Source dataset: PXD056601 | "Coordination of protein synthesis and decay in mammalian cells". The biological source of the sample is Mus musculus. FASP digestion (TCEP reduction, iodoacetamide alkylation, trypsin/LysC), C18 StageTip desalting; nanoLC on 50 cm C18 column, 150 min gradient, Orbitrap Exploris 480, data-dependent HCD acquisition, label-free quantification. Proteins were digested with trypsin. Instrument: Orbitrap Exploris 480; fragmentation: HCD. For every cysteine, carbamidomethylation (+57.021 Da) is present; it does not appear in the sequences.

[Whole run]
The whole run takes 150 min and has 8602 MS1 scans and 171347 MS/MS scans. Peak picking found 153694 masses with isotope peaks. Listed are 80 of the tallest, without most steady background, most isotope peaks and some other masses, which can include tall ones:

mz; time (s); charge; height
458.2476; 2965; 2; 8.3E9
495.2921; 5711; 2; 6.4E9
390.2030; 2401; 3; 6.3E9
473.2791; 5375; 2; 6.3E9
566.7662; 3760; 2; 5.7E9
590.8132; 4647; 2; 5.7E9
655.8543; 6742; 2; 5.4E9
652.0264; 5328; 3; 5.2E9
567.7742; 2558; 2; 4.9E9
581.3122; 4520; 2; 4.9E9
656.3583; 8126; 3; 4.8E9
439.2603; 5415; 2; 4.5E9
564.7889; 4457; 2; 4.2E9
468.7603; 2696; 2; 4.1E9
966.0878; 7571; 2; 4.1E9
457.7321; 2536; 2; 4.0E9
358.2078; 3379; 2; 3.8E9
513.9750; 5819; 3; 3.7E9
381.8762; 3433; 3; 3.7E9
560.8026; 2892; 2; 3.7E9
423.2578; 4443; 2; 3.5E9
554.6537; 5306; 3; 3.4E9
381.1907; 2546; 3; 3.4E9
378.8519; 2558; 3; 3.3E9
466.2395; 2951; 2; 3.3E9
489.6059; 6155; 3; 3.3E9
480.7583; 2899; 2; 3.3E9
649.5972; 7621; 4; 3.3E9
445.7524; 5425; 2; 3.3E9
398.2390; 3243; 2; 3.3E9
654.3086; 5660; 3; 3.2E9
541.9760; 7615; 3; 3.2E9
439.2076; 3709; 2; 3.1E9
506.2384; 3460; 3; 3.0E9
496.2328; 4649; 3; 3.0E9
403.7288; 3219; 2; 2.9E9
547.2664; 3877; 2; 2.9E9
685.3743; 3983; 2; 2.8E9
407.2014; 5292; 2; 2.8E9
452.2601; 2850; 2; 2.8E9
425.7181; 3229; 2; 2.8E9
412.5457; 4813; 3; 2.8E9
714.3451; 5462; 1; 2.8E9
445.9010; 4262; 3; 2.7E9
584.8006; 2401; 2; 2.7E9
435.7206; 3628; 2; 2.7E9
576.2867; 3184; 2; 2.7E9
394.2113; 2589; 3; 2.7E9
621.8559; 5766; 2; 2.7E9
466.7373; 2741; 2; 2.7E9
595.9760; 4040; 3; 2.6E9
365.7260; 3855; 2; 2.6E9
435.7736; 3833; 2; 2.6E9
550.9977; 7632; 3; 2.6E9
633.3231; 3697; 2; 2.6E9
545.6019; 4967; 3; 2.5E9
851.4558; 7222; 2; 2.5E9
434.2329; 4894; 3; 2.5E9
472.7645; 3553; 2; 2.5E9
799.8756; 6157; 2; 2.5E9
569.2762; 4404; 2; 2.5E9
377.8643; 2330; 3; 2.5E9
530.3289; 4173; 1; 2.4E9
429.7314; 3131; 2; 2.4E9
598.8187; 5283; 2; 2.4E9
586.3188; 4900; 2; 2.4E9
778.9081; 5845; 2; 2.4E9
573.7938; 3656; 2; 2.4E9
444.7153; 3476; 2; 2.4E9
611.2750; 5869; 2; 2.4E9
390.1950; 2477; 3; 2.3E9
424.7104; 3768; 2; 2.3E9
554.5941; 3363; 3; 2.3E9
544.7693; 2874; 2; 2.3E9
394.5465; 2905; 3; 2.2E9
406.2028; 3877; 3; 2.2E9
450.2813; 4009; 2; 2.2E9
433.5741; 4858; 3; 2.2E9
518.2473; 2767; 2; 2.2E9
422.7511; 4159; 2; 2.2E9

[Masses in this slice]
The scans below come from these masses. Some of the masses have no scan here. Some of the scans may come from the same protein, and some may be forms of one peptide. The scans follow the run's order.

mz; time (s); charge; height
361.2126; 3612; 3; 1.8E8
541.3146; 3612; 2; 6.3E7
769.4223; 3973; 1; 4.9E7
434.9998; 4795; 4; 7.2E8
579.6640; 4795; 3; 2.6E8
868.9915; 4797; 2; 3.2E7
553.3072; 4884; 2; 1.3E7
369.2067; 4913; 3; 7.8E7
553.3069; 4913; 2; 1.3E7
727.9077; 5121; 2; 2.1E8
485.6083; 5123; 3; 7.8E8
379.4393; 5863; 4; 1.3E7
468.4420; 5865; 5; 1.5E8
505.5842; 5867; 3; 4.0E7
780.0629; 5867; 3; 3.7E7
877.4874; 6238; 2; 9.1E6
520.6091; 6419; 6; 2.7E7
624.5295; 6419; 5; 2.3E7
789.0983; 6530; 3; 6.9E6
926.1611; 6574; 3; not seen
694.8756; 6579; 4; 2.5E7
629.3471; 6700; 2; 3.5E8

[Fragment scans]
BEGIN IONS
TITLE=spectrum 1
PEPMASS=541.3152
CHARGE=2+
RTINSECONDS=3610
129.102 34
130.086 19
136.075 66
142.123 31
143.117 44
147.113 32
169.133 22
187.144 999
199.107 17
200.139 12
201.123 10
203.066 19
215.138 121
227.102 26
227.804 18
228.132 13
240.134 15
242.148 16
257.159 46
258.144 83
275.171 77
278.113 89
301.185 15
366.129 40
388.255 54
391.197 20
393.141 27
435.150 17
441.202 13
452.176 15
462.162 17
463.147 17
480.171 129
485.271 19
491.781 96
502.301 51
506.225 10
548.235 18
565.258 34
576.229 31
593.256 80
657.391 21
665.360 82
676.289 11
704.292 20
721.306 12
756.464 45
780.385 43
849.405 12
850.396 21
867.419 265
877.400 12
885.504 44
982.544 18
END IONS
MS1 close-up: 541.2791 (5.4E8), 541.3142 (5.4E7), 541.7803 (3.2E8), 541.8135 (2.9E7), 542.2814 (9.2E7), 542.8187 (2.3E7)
Peaks accounted for:
129.102,y1-H2O
130.086,y1-NH3
147.113,y1
169.133,a2
301.185,y3
491.781,y9²⁺
657.391,y6
756.464,y7
885.504,y8
982.544,y9
Interpretation: VPEVDIKGPK
Certainty: fairly confident, 90%
Alternatives: none in contention
From: AHNAK nucleoprotein (Ahnak, E9Q616)

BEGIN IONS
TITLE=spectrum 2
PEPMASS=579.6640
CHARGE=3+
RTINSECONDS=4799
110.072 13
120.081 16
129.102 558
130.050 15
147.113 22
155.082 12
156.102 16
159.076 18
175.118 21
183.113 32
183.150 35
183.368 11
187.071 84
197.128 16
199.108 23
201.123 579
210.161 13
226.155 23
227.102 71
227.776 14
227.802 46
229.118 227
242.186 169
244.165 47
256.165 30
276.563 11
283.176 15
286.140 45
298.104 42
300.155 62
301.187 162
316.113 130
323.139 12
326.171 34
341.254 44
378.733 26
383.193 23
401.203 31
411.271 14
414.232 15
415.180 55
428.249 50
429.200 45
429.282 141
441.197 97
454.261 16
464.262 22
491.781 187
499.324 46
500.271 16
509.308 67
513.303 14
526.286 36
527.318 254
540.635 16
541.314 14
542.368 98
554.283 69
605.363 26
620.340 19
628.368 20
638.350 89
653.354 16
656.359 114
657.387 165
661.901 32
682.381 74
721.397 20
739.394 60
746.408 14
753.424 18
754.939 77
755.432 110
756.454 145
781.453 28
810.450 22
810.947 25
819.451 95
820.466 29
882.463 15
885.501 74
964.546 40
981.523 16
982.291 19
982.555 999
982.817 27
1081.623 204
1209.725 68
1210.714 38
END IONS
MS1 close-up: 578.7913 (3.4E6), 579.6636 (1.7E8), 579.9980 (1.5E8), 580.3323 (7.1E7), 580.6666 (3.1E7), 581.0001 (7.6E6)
Relative to scan 1, the neutral mass is about 655.35 Da heavier. Shared peaks include scan 1's y1, y3, y6, y7, y8, y9 and y9²⁺.
Peaks accounted for:
129.102,y1-H2O
147.113,y1
155.082,int. GP
159.076,int. EG-CO
187.071,int. EG
197.128,int. VP
199.108,int. PE-CO
201.123,a2
226.155,y2-H2O
227.102,int. PE
229.118,b2
242.186,int. IK
244.165,y2
283.176,y3-H2O
286.140,b3
298.104,int. EGE-H2O
300.155,int. GEI
301.187,y3
316.113,int. EGE
326.171,int. VPE
341.254,int. IKV
378.733,y7²⁺
411.271,y4-H2O
414.232,int. DIKG
415.180,b4
428.249,int. GEIK
429.200,int. EGEI
429.282,y4
441.197,int. PEVD
491.781,y9²⁺
541.314,y10²⁺
542.368,y5
554.283,int. PEVDI
605.363,y11²⁺
628.368,a6
638.350,b6-H2O
656.359,b6
657.387,y6
661.901,y12²⁺
754.939,y14²⁺
755.432,b7
756.454,y7
810.450,y15-H2O²⁺
810.947,y15-NH3²⁺
819.451,y15²⁺
885.501,y8
964.546,y9-H2O
981.523,b9
982.555,y9
1081.623,y10
1209.725,y11
Interpretation: VEGEIKVPEVDIKGPK
Certainty: confident, 99%
Alternatives: none in contention
From: AHNAK nucleoprotein (Ahnak, E9Q616)

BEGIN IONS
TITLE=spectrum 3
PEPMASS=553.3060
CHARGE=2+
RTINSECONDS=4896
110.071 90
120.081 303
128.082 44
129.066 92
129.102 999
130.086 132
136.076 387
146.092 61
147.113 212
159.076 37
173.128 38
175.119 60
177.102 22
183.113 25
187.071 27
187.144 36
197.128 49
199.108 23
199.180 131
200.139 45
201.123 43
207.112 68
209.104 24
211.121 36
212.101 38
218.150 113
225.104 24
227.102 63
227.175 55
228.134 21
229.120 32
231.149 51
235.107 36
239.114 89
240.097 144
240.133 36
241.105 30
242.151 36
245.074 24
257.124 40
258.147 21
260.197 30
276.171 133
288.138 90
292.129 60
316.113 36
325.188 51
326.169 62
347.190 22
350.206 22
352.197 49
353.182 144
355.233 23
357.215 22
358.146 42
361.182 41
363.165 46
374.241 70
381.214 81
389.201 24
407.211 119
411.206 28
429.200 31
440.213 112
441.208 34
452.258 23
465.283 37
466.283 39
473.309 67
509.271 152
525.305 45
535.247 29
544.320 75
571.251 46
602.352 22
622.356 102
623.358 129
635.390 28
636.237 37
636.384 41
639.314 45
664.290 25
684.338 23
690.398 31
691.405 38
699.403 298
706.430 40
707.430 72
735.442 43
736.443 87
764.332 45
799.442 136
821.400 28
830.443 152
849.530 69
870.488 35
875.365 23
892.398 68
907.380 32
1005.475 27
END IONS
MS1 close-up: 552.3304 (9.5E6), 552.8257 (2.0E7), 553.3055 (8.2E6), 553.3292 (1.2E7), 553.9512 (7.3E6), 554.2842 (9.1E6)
Peaks accounted for:
120.081,imm F
129.102,y1-H2O
130.086,y1-NH3
147.113,y1
260.197,y2
276.171,b2
326.169,int. PEV
350.206,y6²⁺
357.215,y3-NH3
358.146,int. MPE
374.241,y3
389.201,b3-H2O
407.211,b3
440.213,int. PEVN
473.309,y4
602.352,y5
699.403,y6
830.443,y7
Interpretation: FKMPEVNIK
Certainty: confident, 99%
Alternatives: none in contention
From: AHNAK nucleoprotein (Ahnak, E9Q616)
Apparently also in the isolation window: LLIDEAIQKCDGER (3+, m/z 553.95): y1 175.119, b2 227.175, y3 361.182, y5 636.237, y6 764.332, y7 892.398, y8 1005.475

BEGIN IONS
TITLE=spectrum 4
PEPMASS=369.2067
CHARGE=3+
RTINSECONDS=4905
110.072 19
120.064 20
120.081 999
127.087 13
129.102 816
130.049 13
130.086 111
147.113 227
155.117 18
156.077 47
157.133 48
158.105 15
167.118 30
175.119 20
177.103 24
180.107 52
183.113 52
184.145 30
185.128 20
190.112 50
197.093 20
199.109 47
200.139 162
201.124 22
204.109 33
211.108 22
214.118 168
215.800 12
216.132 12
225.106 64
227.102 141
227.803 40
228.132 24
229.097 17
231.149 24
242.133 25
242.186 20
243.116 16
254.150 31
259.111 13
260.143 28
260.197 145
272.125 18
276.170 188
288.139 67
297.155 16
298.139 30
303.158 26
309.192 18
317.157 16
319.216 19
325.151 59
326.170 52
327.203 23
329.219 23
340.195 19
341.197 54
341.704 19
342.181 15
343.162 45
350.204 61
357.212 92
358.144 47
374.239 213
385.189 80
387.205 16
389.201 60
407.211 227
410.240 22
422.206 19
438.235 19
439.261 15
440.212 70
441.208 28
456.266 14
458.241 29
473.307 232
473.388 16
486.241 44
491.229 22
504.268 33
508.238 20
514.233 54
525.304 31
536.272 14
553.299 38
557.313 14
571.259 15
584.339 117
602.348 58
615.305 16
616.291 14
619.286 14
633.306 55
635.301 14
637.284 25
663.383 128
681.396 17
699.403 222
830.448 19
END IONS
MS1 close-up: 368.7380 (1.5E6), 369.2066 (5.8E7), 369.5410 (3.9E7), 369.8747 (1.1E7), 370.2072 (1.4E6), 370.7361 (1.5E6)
The same neutral mass as scan 3, in a different charge state and at about the same time. Shared peaks include that scan's y1, y2, y3, y4, y5, y6, y6²⁺ and y7.
Peaks accounted for:
120.081,imm F
129.102,y1-H2O
130.086,y1-NH3
147.113,y1
199.109,int. PE-CO
200.139,int. NI-CO
204.109,b3²⁺
214.118,int. VN
227.102,int. PE
228.132,int. NI
242.186,y2-H2O
260.143,int. KM
260.197,y2
276.170,b2
317.157,b5²⁺
325.151,int. EVN-H2O
326.170,int. PEV
327.203,int. VNI
341.197,y6-H2O²⁺
343.162,int. EVN
350.204,y6²⁺
357.212,y3-NH3
358.144,int. MPE
374.239,y3
389.201,b3-H2O
407.211,b3
440.212,int. PEVN
473.307,y4
486.241,int. KMPE
504.268,b4
553.299,int. PEVNI
584.339,y5-H2O
602.348,y5
633.306,b5
681.396,y6-H2O
699.403,y6
830.448,y7
Interpretation: FKMPEVNIK
Certainty: confident, 99%
Alternatives: none in contention
From: AHNAK nucleoprotein (Ahnak, E9Q616)

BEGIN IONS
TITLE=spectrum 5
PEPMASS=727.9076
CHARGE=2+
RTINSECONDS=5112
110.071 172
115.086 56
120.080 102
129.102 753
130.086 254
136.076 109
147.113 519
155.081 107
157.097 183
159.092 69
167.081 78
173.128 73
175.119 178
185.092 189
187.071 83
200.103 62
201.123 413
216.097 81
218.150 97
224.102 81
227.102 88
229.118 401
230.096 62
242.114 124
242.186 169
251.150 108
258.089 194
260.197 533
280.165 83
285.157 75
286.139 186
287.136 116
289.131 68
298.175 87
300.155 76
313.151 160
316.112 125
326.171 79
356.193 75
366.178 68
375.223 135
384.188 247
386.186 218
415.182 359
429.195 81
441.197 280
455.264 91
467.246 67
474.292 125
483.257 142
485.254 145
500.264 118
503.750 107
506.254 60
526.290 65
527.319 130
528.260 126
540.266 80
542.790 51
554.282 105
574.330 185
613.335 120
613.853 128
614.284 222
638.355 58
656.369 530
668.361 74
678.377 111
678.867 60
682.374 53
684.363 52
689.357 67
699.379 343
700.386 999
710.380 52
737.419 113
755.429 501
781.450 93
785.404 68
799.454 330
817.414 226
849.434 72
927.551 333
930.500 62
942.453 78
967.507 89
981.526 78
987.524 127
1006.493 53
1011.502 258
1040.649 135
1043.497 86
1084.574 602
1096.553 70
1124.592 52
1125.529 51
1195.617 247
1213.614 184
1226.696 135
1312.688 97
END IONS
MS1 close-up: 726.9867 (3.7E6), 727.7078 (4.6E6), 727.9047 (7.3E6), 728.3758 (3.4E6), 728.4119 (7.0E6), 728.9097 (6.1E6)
Against scan 2, the neutral mass is about 282.17 Da lighter. Recurring here: scan 2's b2, b3, b4, b7, b9 and y1. Shifted by that mass: that scan's y5 to 260.197 (y2 here), y6 to 375.223 (y3 here), y7 to 474.292 (y4 here), y9 to 700.386 (y6 here), y10 to 799.454 (y7 here).
Peaks accounted for:
129.102,y1-H2O
130.086,y1-NH3
147.113,y1
187.071,int. EG
201.123,a2
227.102,int. PE
229.118,b2
242.186,y2-H2O
260.197,y2
286.139,b3
300.155,int. GEI
316.112,int. EGE
326.171,int. VPE
375.223,y3
415.182,b4
429.195,int. EGEI
441.197,int. PEVD
474.292,y4
528.260,b5
554.282,int. PEVDI
613.853,y11²⁺
638.355,b6-H2O
678.377,y12²⁺
682.374,y6-H2O
700.386,y6
737.419,b7-H2O
755.429,b7
781.450,y7-H2O
799.454,y7
927.551,y8
981.526,b9
1195.617,b11
1226.696,y11
Interpretation: VEGEIKVPEVDIK
Certainty: confident, 99%
Alternatives: none in contention
From: AHNAK nucleoprotein (Ahnak, E9Q616)

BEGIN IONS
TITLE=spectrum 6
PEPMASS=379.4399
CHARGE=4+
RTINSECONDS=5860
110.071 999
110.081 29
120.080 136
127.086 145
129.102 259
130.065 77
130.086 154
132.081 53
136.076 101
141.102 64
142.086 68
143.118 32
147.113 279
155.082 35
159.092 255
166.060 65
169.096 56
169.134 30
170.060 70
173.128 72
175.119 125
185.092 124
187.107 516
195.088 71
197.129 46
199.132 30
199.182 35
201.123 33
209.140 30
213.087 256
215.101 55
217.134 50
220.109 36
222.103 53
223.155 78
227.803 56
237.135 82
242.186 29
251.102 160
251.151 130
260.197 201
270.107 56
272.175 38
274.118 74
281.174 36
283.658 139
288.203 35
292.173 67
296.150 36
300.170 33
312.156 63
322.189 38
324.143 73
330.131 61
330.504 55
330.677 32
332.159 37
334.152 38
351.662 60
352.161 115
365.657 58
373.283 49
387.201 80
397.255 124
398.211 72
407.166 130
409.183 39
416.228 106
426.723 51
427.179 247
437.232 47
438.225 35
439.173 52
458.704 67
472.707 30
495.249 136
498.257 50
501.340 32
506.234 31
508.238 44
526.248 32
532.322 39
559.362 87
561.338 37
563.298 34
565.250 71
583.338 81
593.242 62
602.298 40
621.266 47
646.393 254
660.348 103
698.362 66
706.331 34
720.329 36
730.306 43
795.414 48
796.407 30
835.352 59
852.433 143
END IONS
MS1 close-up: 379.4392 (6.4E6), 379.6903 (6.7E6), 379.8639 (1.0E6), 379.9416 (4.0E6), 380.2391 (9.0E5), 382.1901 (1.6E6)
Peaks accounted for:
110.071,imm H
127.086,int. GP-CO
129.102,y1-H2O
130.086,y1-NH3
147.113,y1
155.082,int. GP
159.092,imm W
185.092,a2
187.107,int. DV-CO
195.088,int. HG
199.132,y3²⁺
209.140,int. VH-CO
213.087,b2
215.101,int. DV
223.155,int. HL-CO
237.135,int. VH
242.186,y2-H2O
251.151,int. HL
260.197,y2
270.107,int. GPD
283.658,y4-NH3²⁺
292.173,y4²⁺
296.150,int. WH-CO
312.156,b3
324.143,int. WH
330.131,int. DVD
330.504,y8³⁺
332.159,b6²⁺
351.662,b7-H2O²⁺
352.161,int. DVH
397.255,y3
398.211,y6²⁺
407.166,int. HGPD
409.183,int. DVHG
426.723,y7²⁺
427.179,b4
437.232,int. WHL
439.173,int. DWH
495.249,y8²⁺
498.257,a5
508.238,b5-H2O
526.248,b5
583.338,y4
602.298,y10²⁺
698.362,y5
720.329,b7
795.414,y6
852.433,y7
Interpretation: PDVDVHGPDWHLK
Certainty: confident, 99%
Alternatives: none in contention
From: AHNAK nucleoprotein (Ahnak, E9Q616)

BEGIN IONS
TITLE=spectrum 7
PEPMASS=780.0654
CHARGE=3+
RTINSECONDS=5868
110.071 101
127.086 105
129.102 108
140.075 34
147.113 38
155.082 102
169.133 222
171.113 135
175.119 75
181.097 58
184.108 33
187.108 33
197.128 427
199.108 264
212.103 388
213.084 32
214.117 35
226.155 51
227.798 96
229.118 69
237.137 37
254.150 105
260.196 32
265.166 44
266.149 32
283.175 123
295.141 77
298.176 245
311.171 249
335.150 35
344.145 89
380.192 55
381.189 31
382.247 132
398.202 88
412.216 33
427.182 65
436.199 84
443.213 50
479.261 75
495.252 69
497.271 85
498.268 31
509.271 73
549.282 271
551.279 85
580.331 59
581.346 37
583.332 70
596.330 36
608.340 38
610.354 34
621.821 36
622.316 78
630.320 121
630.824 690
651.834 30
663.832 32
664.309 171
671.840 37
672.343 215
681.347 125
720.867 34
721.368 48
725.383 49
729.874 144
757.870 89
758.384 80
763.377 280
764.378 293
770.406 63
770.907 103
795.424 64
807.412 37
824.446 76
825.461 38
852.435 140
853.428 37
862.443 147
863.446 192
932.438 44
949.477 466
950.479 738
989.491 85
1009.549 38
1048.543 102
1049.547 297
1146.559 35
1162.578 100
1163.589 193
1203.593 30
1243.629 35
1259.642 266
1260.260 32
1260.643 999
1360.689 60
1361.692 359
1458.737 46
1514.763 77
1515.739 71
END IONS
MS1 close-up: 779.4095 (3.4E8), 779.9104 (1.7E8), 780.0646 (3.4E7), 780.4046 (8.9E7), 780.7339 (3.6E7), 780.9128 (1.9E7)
Compared with scan 6, the neutral mass is about 823.44 Da heavier. The peaks in common include that scan's y1, y2, y4, y6, y7 and y8²⁺.
Peaks accounted for:
110.071,imm H
127.086,a2
129.102,y1-H2O
147.113,y1
155.082,b2
260.196,y2
265.166,b3-H2O
266.149,b3-NH3
283.175,b3
382.247,b4
479.261,b5-H2O
495.252,y8²⁺
497.271,b5
583.332,y4
610.354,b6
651.834,y11²⁺
681.347,y5-NH3
725.383,b7
757.870,y13²⁺
763.377,b15-H2O²⁺
795.424,y6
807.412,y14²⁺
824.446,b8
852.435,y7
989.491,y8
1203.593,y10
1514.763,y13
Interpretation: GPKVDIDVPDVDVHGPDWHLK
Certainty: confident, 99%
Alternatives: none in contention
From: AHNAK nucleoprotein (Ahnak, E9Q616)
Apparently also in the isolation window: VPTPNVSVVDLTCR (2+, m/z 778.91): y1 175.119, b2 197.128, b3 298.176, y2 335.150, y3 436.199, b5 509.271, y4 549.282, b6 608.340, y5 664.309, y7 862.443, y8 949.477, y9 1048.543, y11 1259.642, y12 1360.689

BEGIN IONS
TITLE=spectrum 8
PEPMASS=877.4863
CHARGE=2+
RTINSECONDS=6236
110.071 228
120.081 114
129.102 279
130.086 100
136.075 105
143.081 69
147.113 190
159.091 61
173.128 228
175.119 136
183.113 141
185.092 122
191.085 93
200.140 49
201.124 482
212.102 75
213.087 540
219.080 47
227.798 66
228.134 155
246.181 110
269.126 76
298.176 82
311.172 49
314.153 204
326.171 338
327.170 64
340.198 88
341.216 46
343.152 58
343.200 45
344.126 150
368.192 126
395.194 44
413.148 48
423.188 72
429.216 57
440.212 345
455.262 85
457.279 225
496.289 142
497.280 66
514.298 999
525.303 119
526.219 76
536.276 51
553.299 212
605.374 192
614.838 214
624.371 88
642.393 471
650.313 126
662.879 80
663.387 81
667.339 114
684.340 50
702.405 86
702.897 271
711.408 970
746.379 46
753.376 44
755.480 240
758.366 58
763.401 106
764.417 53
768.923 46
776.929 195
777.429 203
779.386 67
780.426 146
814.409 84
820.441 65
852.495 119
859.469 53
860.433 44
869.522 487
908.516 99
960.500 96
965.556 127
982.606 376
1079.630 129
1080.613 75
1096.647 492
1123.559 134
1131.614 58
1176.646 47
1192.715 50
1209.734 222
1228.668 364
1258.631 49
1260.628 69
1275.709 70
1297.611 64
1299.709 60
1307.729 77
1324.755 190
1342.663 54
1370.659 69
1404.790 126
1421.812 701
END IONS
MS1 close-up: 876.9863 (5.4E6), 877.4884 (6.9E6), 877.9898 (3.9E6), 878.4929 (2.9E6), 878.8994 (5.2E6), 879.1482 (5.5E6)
Peaks accounted for:
129.102,y1-H2O
130.086,y1-NH3
147.113,y1
173.128,a2
183.113,b2-H2O
185.092,int. PD-CO
191.085,int. SM-CO
200.140,int. LN-CO
201.124,b2
212.102,int. PN
213.087,int. PD
219.080,int. SM
228.134,int. LN
246.181,y2
269.126,int. GPN
311.172,int. PNV
314.153,b3-H2O
326.171,int. PDL
341.216,int. LNL
343.200,y3-NH3
344.126,int. MPD
368.192,int. GPNV
429.216,b4
440.212,int. PDLN
455.262,int. LNLN
457.279,y4
514.298,y5
553.299,int. PDLNL
605.374,y11²⁺
642.393,y6
662.879,y12²⁺
663.387,y12²⁺ 13C
667.339,int. PDLNLN
702.405,y13-H2O²⁺
702.897,y13-NH3²⁺
711.408,y13²⁺
755.480,y7
776.929,y14²⁺
777.429,y14²⁺ 13C
820.441,y15²⁺
852.495,y8-NH3
869.522,y8
982.606,y9
1079.630,y10-NH3
1096.647,y10
1192.715,y11-NH3
1209.734,y11
1307.729,y12-NH3
1324.755,y12
1404.790,y13-NH3
1421.812,y13
Interpretation: ISMPDLNLNLKGPNVK with an M+1 precursor
Certainty: confident, 99%
Alternatives: none in contention
From: AHNAK nucleoprotein (Ahnak, E9Q616)

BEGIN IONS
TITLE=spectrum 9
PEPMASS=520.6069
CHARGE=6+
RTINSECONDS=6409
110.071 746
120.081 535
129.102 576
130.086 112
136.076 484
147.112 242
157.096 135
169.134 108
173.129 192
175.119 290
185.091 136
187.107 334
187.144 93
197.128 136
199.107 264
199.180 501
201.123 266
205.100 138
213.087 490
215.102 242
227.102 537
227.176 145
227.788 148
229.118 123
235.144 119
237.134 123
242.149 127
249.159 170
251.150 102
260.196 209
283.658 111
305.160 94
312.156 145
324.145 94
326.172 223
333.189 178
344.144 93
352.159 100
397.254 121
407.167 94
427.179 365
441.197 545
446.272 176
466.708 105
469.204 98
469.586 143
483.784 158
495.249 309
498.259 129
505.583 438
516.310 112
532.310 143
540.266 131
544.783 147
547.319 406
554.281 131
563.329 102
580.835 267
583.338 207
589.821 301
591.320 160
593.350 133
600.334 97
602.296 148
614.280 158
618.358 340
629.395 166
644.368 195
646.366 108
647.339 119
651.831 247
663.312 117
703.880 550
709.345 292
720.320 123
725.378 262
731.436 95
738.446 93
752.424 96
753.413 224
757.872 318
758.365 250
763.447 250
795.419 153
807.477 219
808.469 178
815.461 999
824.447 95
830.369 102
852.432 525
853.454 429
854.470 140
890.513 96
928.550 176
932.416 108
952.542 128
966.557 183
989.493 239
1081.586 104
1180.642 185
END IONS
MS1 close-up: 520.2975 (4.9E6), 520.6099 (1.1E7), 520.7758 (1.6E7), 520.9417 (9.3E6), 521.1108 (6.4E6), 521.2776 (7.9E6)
Relative to scan 7, the neutral mass is about 780.42 Da heavier. Shared peaks include that scan's y2, y4, y6, y7, y8, y8²⁺, y11²⁺ and y13²⁺.
Peaks accounted for:
110.071,imm H
129.102,y1-H2O
130.086,y1-NH3
147.112,y1
169.134,a2
197.128,b2
260.196,y2
283.658,y4-NH3²⁺
312.156,int. DVP
326.172,b3
344.144,int. EVD
352.159,int. DVH
397.254,y3
407.167,int. HGPD
427.179,int. DVPD
441.197,int. PEVD
495.249,y8²⁺
505.583,y13³⁺
532.310,b10²⁺
540.266,b5
544.783,y9²⁺
554.281,int. PEVDI
583.338,y4
602.296,y10²⁺
651.831,y11²⁺
663.312,int. PDVDVH
709.345,y12²⁺
753.413,b14²⁺
757.872,y13²⁺
795.419,y6
852.432,y7
989.493,y8
Interpretation: VPEVDIKGPKVDIDVPDVDVHGPDWHLK
Certainty: confident, 98%
Alternatives: none in contention
From: AHNAK nucleoprotein (Ahnak, E9Q616)
Apparently also in the isolation window: VDFPQDQLATLTGR (3+, m/z 520.94): y1 175.119, b2 215.102, y3 333.189, y4 446.272, y5 547.319, y6 618.358, y7 731.436, b7 830.369

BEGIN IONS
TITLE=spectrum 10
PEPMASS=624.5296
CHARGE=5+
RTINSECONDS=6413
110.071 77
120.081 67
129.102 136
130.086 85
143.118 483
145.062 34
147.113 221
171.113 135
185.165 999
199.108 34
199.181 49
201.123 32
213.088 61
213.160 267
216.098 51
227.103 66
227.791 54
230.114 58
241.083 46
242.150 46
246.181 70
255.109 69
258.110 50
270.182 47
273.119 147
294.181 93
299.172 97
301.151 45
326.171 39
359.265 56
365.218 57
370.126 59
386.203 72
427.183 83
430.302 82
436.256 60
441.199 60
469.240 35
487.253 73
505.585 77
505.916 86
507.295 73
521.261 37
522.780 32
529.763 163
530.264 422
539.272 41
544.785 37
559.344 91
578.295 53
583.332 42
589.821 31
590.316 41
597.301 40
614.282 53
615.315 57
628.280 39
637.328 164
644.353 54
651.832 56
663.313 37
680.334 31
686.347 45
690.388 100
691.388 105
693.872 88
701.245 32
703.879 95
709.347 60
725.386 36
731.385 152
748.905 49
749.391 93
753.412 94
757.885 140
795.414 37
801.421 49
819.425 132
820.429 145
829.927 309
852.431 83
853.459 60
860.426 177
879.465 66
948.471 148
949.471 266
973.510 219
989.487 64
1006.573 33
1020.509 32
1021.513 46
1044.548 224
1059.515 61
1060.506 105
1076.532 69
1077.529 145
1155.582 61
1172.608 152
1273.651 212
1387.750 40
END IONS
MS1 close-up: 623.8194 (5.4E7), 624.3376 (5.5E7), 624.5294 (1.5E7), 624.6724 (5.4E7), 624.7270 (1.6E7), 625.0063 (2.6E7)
Same neutral mass as scan 9, in a different charge state and at about the same time. The peaks in common include scan 9's y4, y6, y7, y8, y9²⁺, y11²⁺, y12²⁺ and y13³⁺.
Peaks accounted for:
110.071,imm H
129.102,y1-H2O
130.086,y1-NH3
147.113,y1
326.171,b3
505.585,y13³⁺
505.916,y13³⁺ 13C
544.785,y9²⁺
583.332,y4
651.832,y11²⁺
709.347,y12²⁺
753.412,b14²⁺
795.414,y6
852.431,y7
989.487,y8
Interpretation: VPEVDIKGPKVDIDVPDVDVHGPDWHLK
Certainty: fairly confident, 90%
Alternatives: none in contention
From: AHNAK nucleoprotein (Ahnak, E9Q616)
Apparently also in the isolation window: LVGSQLTQALESHAAAFK (3+, m/z 624.34): b2 213.160, b3 270.182, y2 294.181, y3 365.218, y4 436.256, y5 507.295, y6 644.353, y7 731.385, y8 860.426, y9 973.510, y10 1044.548, y11 1172.608, y12 1273.651

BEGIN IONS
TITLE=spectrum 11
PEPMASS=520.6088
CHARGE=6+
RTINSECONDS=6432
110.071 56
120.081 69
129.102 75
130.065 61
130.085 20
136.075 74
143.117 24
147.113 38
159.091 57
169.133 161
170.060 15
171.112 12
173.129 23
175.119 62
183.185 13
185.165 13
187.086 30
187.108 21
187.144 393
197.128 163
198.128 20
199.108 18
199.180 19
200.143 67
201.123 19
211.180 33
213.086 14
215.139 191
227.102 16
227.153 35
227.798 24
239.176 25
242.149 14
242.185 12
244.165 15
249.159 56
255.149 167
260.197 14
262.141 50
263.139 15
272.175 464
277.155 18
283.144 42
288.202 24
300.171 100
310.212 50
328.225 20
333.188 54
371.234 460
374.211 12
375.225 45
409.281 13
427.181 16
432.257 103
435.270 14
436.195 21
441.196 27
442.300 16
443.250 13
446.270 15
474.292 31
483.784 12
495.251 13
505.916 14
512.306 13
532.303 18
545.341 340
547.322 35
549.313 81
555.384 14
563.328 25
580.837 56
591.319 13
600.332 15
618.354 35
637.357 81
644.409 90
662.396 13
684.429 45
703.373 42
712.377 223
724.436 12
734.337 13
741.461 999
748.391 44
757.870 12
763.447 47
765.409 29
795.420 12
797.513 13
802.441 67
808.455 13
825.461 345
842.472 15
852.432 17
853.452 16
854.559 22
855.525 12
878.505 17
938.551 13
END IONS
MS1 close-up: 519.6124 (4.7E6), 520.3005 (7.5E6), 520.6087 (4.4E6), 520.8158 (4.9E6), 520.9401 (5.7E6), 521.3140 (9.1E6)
The same neutral mass as scan 10, at another charge and at about the same time. The peaks in common include scan 10's y1, y6 and y7.
Peaks accounted for:
110.071,imm H
129.102,y1-H2O
130.085,y1-NH3
147.113,y1
159.091,imm W
169.133,a2
197.128,b2
242.185,y2-H2O
260.197,y2
495.251,y8²⁺
757.870,y13²⁺
795.420,y6
842.472,b16-H2O²⁺
852.432,y7
Interpretation: VPEVDIKGPKVDIDVPDVDVHGPDWHLK
Certainty: fairly confident, 90%
Alternatives: none in contention
From: AHNAK nucleoprotein (Ahnak, E9Q616)
Apparently also in the isolation window: TLLYNFIR (2+, m/z 520.30): y1 175.119, b2 215.139, y2 288.202, b3 328.225, y3 435.270, y4 549.313, y5 712.377, y6 825.461, y7 938.551

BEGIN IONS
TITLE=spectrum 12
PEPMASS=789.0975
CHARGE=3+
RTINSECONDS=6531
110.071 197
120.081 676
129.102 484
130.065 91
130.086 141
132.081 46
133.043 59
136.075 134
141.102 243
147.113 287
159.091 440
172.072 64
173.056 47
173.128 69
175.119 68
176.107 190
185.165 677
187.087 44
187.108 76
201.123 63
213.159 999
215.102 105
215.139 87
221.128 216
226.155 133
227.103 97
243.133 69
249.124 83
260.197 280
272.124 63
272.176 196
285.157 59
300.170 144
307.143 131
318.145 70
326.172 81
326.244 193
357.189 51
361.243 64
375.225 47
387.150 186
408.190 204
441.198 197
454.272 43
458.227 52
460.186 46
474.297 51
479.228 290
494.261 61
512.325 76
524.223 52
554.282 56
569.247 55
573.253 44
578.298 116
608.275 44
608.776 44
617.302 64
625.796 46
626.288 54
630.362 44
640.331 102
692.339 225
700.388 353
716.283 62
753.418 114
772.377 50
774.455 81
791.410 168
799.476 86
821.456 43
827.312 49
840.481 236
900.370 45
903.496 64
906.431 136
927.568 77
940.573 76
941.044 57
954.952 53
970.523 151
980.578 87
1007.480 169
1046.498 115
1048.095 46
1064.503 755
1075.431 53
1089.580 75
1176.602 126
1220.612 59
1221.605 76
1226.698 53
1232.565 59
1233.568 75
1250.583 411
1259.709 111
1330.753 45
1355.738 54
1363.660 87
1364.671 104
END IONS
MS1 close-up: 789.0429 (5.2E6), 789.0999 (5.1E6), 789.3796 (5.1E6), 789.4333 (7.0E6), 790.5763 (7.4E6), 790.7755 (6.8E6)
Compared with scan 5, the neutral mass is about 910.47 Da heavier. Shared peaks include scan 5's y1, y2, y3, y4, y6 and y11.
Peaks accounted for:
129.102,y1-H2O
130.086,y1-NH3
147.113,y1
173.056,b2
260.197,y2
272.124,b3
375.225,y3
387.150,b4
474.297,y4
573.253,b6
700.388,y6
840.481,y15²⁺
1226.698,y11
1355.738,y12
Interpretation: GDVDVSLPKVEGEIKVPEVDIK
Certainty: fairly confident, 90%
Alternatives: none in contention
From: AHNAK nucleoprotein (Ahnak, E9Q616)
Apparently also in the isolation window: LVIWGTDVNVATCK (2+, m/z 788.41): b2 213.159, y2 307.143, b3 326.244, y3 408.190, y4 479.228, b4 512.325, y5 578.298, y6 692.339, y7 791.410, y8 906.431, y9 1007.480, y10 1064.503, y11 1250.583, y12 1363.660

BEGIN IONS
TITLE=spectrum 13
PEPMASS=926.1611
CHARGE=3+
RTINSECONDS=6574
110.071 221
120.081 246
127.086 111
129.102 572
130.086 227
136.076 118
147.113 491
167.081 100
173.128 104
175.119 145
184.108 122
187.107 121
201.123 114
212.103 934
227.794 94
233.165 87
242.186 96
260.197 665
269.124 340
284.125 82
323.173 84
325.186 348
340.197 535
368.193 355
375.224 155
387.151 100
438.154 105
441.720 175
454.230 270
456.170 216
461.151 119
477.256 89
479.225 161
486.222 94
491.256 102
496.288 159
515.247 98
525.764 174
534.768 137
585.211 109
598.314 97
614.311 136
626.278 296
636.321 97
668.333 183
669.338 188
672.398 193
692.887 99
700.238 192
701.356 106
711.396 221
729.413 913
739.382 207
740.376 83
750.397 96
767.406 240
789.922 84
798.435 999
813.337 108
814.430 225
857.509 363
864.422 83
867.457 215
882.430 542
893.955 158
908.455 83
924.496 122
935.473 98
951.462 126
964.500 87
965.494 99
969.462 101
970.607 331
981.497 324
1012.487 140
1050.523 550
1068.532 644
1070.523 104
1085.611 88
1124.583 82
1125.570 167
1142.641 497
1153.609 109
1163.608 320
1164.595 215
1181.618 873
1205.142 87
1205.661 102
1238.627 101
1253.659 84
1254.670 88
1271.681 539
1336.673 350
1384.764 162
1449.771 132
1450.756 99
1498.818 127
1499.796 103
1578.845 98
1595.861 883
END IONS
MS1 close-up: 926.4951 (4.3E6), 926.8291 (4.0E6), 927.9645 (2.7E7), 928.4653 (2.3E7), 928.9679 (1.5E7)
Peaks accounted for:
127.086,a2
129.102,y1-H2O
130.086,y1-NH3
147.113,y1
173.128,int. SI-CO
184.108,int. PN-CO
187.107,int. VS
201.123,int. SI
212.103,int. PN
242.186,y2-H2O
260.197,y2
269.124,b3
325.186,int. IPN
340.197,a4
368.193,b4
375.224,y3
387.151,int. GDVD
441.720,b9²⁺
454.230,int. PNIE
491.256,b10²⁺
496.288,b5
525.764,b11-H2O²⁺
534.768,b11²⁺
626.278,int. PNIEGD
668.333,b7
672.398,y6
692.887,y13²⁺
711.396,y7-H2O
729.413,y7
767.406,b8
789.922,y15-NH3²⁺
798.435,y15²⁺
857.509,y8
864.422,b9-H2O
882.430,b9
981.497,b10
1050.523,b11-H2O
1068.532,b11
1085.611,y10
1142.641,y11
1163.608,b12-H2O
1164.595,b12-NH3
1181.618,b12
1205.142,y23²⁺
1253.659,y12-H2O
1254.670,y24²⁺
1271.681,y12
1384.764,y13
1498.818,y14
1578.845,y15-NH3
1595.861,y15
Interpretation: GPNVKGDVDVSIPNIEGDLKGPSLDIK
Certainty: confident, 99%
Alternatives: none in contention
From: AHNAK nucleoprotein (Ahnak, E9Q616)

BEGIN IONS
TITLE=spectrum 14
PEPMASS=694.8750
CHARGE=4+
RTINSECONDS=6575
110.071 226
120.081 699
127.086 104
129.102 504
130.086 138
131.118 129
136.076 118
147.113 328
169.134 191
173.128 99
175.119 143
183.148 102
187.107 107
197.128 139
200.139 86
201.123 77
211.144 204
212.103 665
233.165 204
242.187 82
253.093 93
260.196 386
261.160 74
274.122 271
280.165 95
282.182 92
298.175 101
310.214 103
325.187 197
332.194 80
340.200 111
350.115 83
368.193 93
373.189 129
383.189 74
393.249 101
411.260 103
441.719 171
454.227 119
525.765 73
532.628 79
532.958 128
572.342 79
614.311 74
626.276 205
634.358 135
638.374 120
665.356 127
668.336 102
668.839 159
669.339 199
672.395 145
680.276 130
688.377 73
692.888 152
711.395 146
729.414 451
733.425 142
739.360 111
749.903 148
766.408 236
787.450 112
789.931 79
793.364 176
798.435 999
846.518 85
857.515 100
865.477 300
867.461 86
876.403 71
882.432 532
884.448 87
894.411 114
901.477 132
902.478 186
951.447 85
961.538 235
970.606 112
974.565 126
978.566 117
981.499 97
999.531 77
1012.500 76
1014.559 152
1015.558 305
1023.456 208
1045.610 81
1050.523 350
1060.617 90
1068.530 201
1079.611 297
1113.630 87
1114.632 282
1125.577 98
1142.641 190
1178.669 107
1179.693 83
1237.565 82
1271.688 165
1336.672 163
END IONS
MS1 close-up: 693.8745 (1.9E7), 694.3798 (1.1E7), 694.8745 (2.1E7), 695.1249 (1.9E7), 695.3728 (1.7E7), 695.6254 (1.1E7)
Same neutral mass as scan 13, at another charge and at about the same time. The peaks in common include that scan's y2, y6, y7, y8, y11, y12, y13²⁺ and y15²⁺.
Peaks accounted for:
127.086,a2
129.102,y1-H2O
130.086,y1-NH3
147.113,y1
242.187,y2-H2O
260.196,y2
280.165,int. SIP-H2O
298.175,int. SIP
325.187,int. IPN
340.200,a4
368.193,b4
441.719,b9²⁺
454.227,int. PNIE
525.765,b11-H2O²⁺
532.628,y15³⁺
532.958,y15³⁺ 13C
626.276,int. PNIEGD
668.336,b7
672.395,y6
692.888,y13²⁺
729.414,y7
749.903,y14²⁺
798.435,y15²⁺
857.515,y8
882.432,b9
981.499,b10
1050.523,b11-H2O
1068.530,b11
1142.641,y11
1271.688,y12
Interpretation: GPNVKGDVDVSIPNIEGDLKGPSLDIK
Certainty: confident, 99%
Alternatives: none in contention
From: AHNAK nucleoprotein (Ahnak, E9Q616)
Apparently also in the isolation window: IPVTIVTGYLGAGK (2+, m/z 694.91): b2 211.144, b3 310.214, y4 332.194, b4 411.260, y8 766.408, y9 865.477, y10 978.566, y11 1079.611

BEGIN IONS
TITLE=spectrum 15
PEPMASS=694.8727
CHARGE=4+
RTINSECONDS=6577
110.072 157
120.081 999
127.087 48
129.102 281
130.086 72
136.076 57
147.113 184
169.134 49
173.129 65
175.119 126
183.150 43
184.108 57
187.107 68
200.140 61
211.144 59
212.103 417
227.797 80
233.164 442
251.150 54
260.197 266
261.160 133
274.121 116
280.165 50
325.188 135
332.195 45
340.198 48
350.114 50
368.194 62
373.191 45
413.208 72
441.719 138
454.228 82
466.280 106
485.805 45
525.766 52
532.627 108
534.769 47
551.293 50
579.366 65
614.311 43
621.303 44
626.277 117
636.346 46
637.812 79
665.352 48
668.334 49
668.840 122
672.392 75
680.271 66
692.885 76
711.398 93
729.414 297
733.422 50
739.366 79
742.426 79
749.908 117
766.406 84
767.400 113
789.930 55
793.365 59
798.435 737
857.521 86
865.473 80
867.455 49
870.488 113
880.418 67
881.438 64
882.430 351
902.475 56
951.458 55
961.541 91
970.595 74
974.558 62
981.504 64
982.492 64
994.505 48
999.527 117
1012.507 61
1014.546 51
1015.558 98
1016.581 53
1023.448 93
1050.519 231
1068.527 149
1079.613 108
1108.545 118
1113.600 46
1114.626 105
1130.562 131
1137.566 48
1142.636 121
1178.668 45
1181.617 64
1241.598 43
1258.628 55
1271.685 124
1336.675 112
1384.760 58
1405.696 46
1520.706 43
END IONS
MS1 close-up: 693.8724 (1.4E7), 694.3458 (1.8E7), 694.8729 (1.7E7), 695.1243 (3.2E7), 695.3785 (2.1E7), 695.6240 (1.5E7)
Same neutral mass as scan 13, in a different charge state and at about the same time. Shared peaks include scan 13's y6, y7, y8, y11, y12, y13, y13²⁺ and y15²⁺.
Peaks accounted for:
127.087,a2
129.102,y1-H2O
130.086,y1-NH3
147.113,y1
260.197,y2
325.188,int. IPN
340.198,a4
368.194,b4
441.719,b9²⁺
454.228,int. PNIE
485.805,y9²⁺
525.766,b11-H2O²⁺
532.627,y15³⁺
534.769,b11²⁺
626.277,int. PNIEGD
636.346,y12²⁺
668.334,b7
672.392,y6
692.885,y13²⁺
711.398,y7-H2O
729.414,y7
749.908,y14²⁺
767.400,b8
789.930,y15-NH3²⁺
798.435,y15²⁺
857.521,y8
882.430,b9
970.595,y9
981.504,b10
1050.519,b11-H2O
1068.527,b11
1142.636,y11
1181.617,b12
1271.685,y12
1384.760,y13
Interpretation: GPNVKGDVDVSIPNIEGDLKGPSLDIK
Certainty: confident, 99%
Alternatives: none in contention
From: AHNAK nucleoprotein (Ahnak, E9Q616)
Apparently also in the isolation window: IPVTIVTGYLGAGK (2+, m/z 694.91): b2 211.144, y4 332.195, y8 766.406, y9 865.473, y11 1079.613

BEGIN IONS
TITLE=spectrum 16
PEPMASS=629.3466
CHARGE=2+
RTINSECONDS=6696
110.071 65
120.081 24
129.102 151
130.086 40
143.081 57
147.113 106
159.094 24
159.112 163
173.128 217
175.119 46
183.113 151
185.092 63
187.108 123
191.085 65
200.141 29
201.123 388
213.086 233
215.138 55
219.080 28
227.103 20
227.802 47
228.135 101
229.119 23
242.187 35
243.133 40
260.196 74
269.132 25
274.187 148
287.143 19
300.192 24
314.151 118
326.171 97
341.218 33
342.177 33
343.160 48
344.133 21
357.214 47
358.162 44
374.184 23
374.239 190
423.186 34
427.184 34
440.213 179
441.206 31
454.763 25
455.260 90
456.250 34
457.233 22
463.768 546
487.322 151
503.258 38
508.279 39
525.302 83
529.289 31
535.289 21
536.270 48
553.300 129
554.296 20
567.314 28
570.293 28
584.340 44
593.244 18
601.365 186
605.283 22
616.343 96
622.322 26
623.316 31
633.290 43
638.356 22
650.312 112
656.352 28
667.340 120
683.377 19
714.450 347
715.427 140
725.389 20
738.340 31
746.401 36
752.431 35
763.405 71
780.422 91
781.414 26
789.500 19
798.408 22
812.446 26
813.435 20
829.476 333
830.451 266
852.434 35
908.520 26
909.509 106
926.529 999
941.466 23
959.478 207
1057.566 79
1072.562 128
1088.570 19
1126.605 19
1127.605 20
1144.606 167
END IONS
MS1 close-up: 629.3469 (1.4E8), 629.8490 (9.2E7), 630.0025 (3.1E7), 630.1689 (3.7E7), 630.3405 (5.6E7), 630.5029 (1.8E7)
Peaks accounted for:
129.102,y1-H2O
130.086,y1-NH3
147.113,y1
173.128,a2
183.113,b2-H2O
185.092,int. PD-CO
191.085,int. SM-CO
200.141,int. LN-CO
201.123,b2
213.086,int. PD
219.080,int. SM
228.135,int. LN
229.119,int. DL
242.187,y2-H2O
260.196,y2
314.151,b3-H2O
326.171,int. PDL
341.218,int. LNL
342.177,int. NLN
343.160,int. DLN
357.214,y3-NH3
374.239,y3
440.213,int. PDLN
454.763,y8-H2O²⁺
455.260,y8-NH3²⁺
463.768,y8²⁺
487.322,y4
529.289,y9²⁺
553.300,int. PDLNL
584.340,y5-NH3
601.365,y5
667.340,int. PDLNLN
714.450,y6
812.446,y7-NH3
829.476,y7
908.520,y8-H2O
909.509,y8-NH3
926.529,y8
1057.566,y9
1144.606,y10
Interpretation: ISMPDLNLNLK
Certainty: confident, 99%
Alternatives: none in contention
From: AHNAK nucleoprotein (Ahnak, E9Q616)

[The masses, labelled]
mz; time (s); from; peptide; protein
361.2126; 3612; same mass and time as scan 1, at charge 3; VPEVDIKGPK; Ahnak
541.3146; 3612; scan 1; VPEVDIKGPK; Ahnak
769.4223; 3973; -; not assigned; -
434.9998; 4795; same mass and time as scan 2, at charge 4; VEGEIKVPEVDIKGPK; Ahnak
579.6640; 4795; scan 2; VEGEIKVPEVDIKGPK; Ahnak
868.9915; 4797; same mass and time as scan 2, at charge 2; VEGEIKVPEVDIKGPK; Ahnak
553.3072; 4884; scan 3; FKMPEVNIK; Ahnak
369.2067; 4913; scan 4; FKMPEVNIK; Ahnak
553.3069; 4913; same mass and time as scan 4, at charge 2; FKMPEVNIK; Ahnak
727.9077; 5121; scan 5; VEGEIKVPEVDIK; Ahnak
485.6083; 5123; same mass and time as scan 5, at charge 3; VEGEIKVPEVDIK; Ahnak
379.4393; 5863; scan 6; PDVDVHGPDWHLK; Ahnak
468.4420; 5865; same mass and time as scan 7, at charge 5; GPKVDIDVPDVDVHGPDWHLK; Ahnak
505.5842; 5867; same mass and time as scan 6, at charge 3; PDVDVHGPDWHLK; Ahnak
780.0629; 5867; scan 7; GPKVDIDVPDVDVHGPDWHLK; Ahnak
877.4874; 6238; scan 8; ISMPDLNLNLKGPNVK with an M+1 precursor; Ahnak
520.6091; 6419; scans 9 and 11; VPEVDIKGPKVDIDVPDVDVHGPDWHLK; Ahnak
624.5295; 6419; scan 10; VPEVDIKGPKVDIDVPDVDVHGPDWHLK; Ahnak
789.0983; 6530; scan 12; GDVDVSLPKVEGEIKVPEVDIK; Ahnak
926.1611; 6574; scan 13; GPNVKGDVDVSIPNIEGDLKGPSLDIK; Ahnak
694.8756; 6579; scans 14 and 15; GPNVKGDVDVSIPNIEGDLKGPSLDIK; Ahnak
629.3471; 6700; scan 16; ISMPDLNLNLK; Ahnak

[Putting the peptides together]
- Scans 1, 2, 3, 4, 5, 6, 7, 8, 9, 10, 11, 12, 13, 14, 15 and 16: 11 peptides of AHNAK nucleoprotein (Ahnak, E9Q616). These scans cover residues 2581-2623, 2935-2943 and 2947-2984 of its 5656 residues.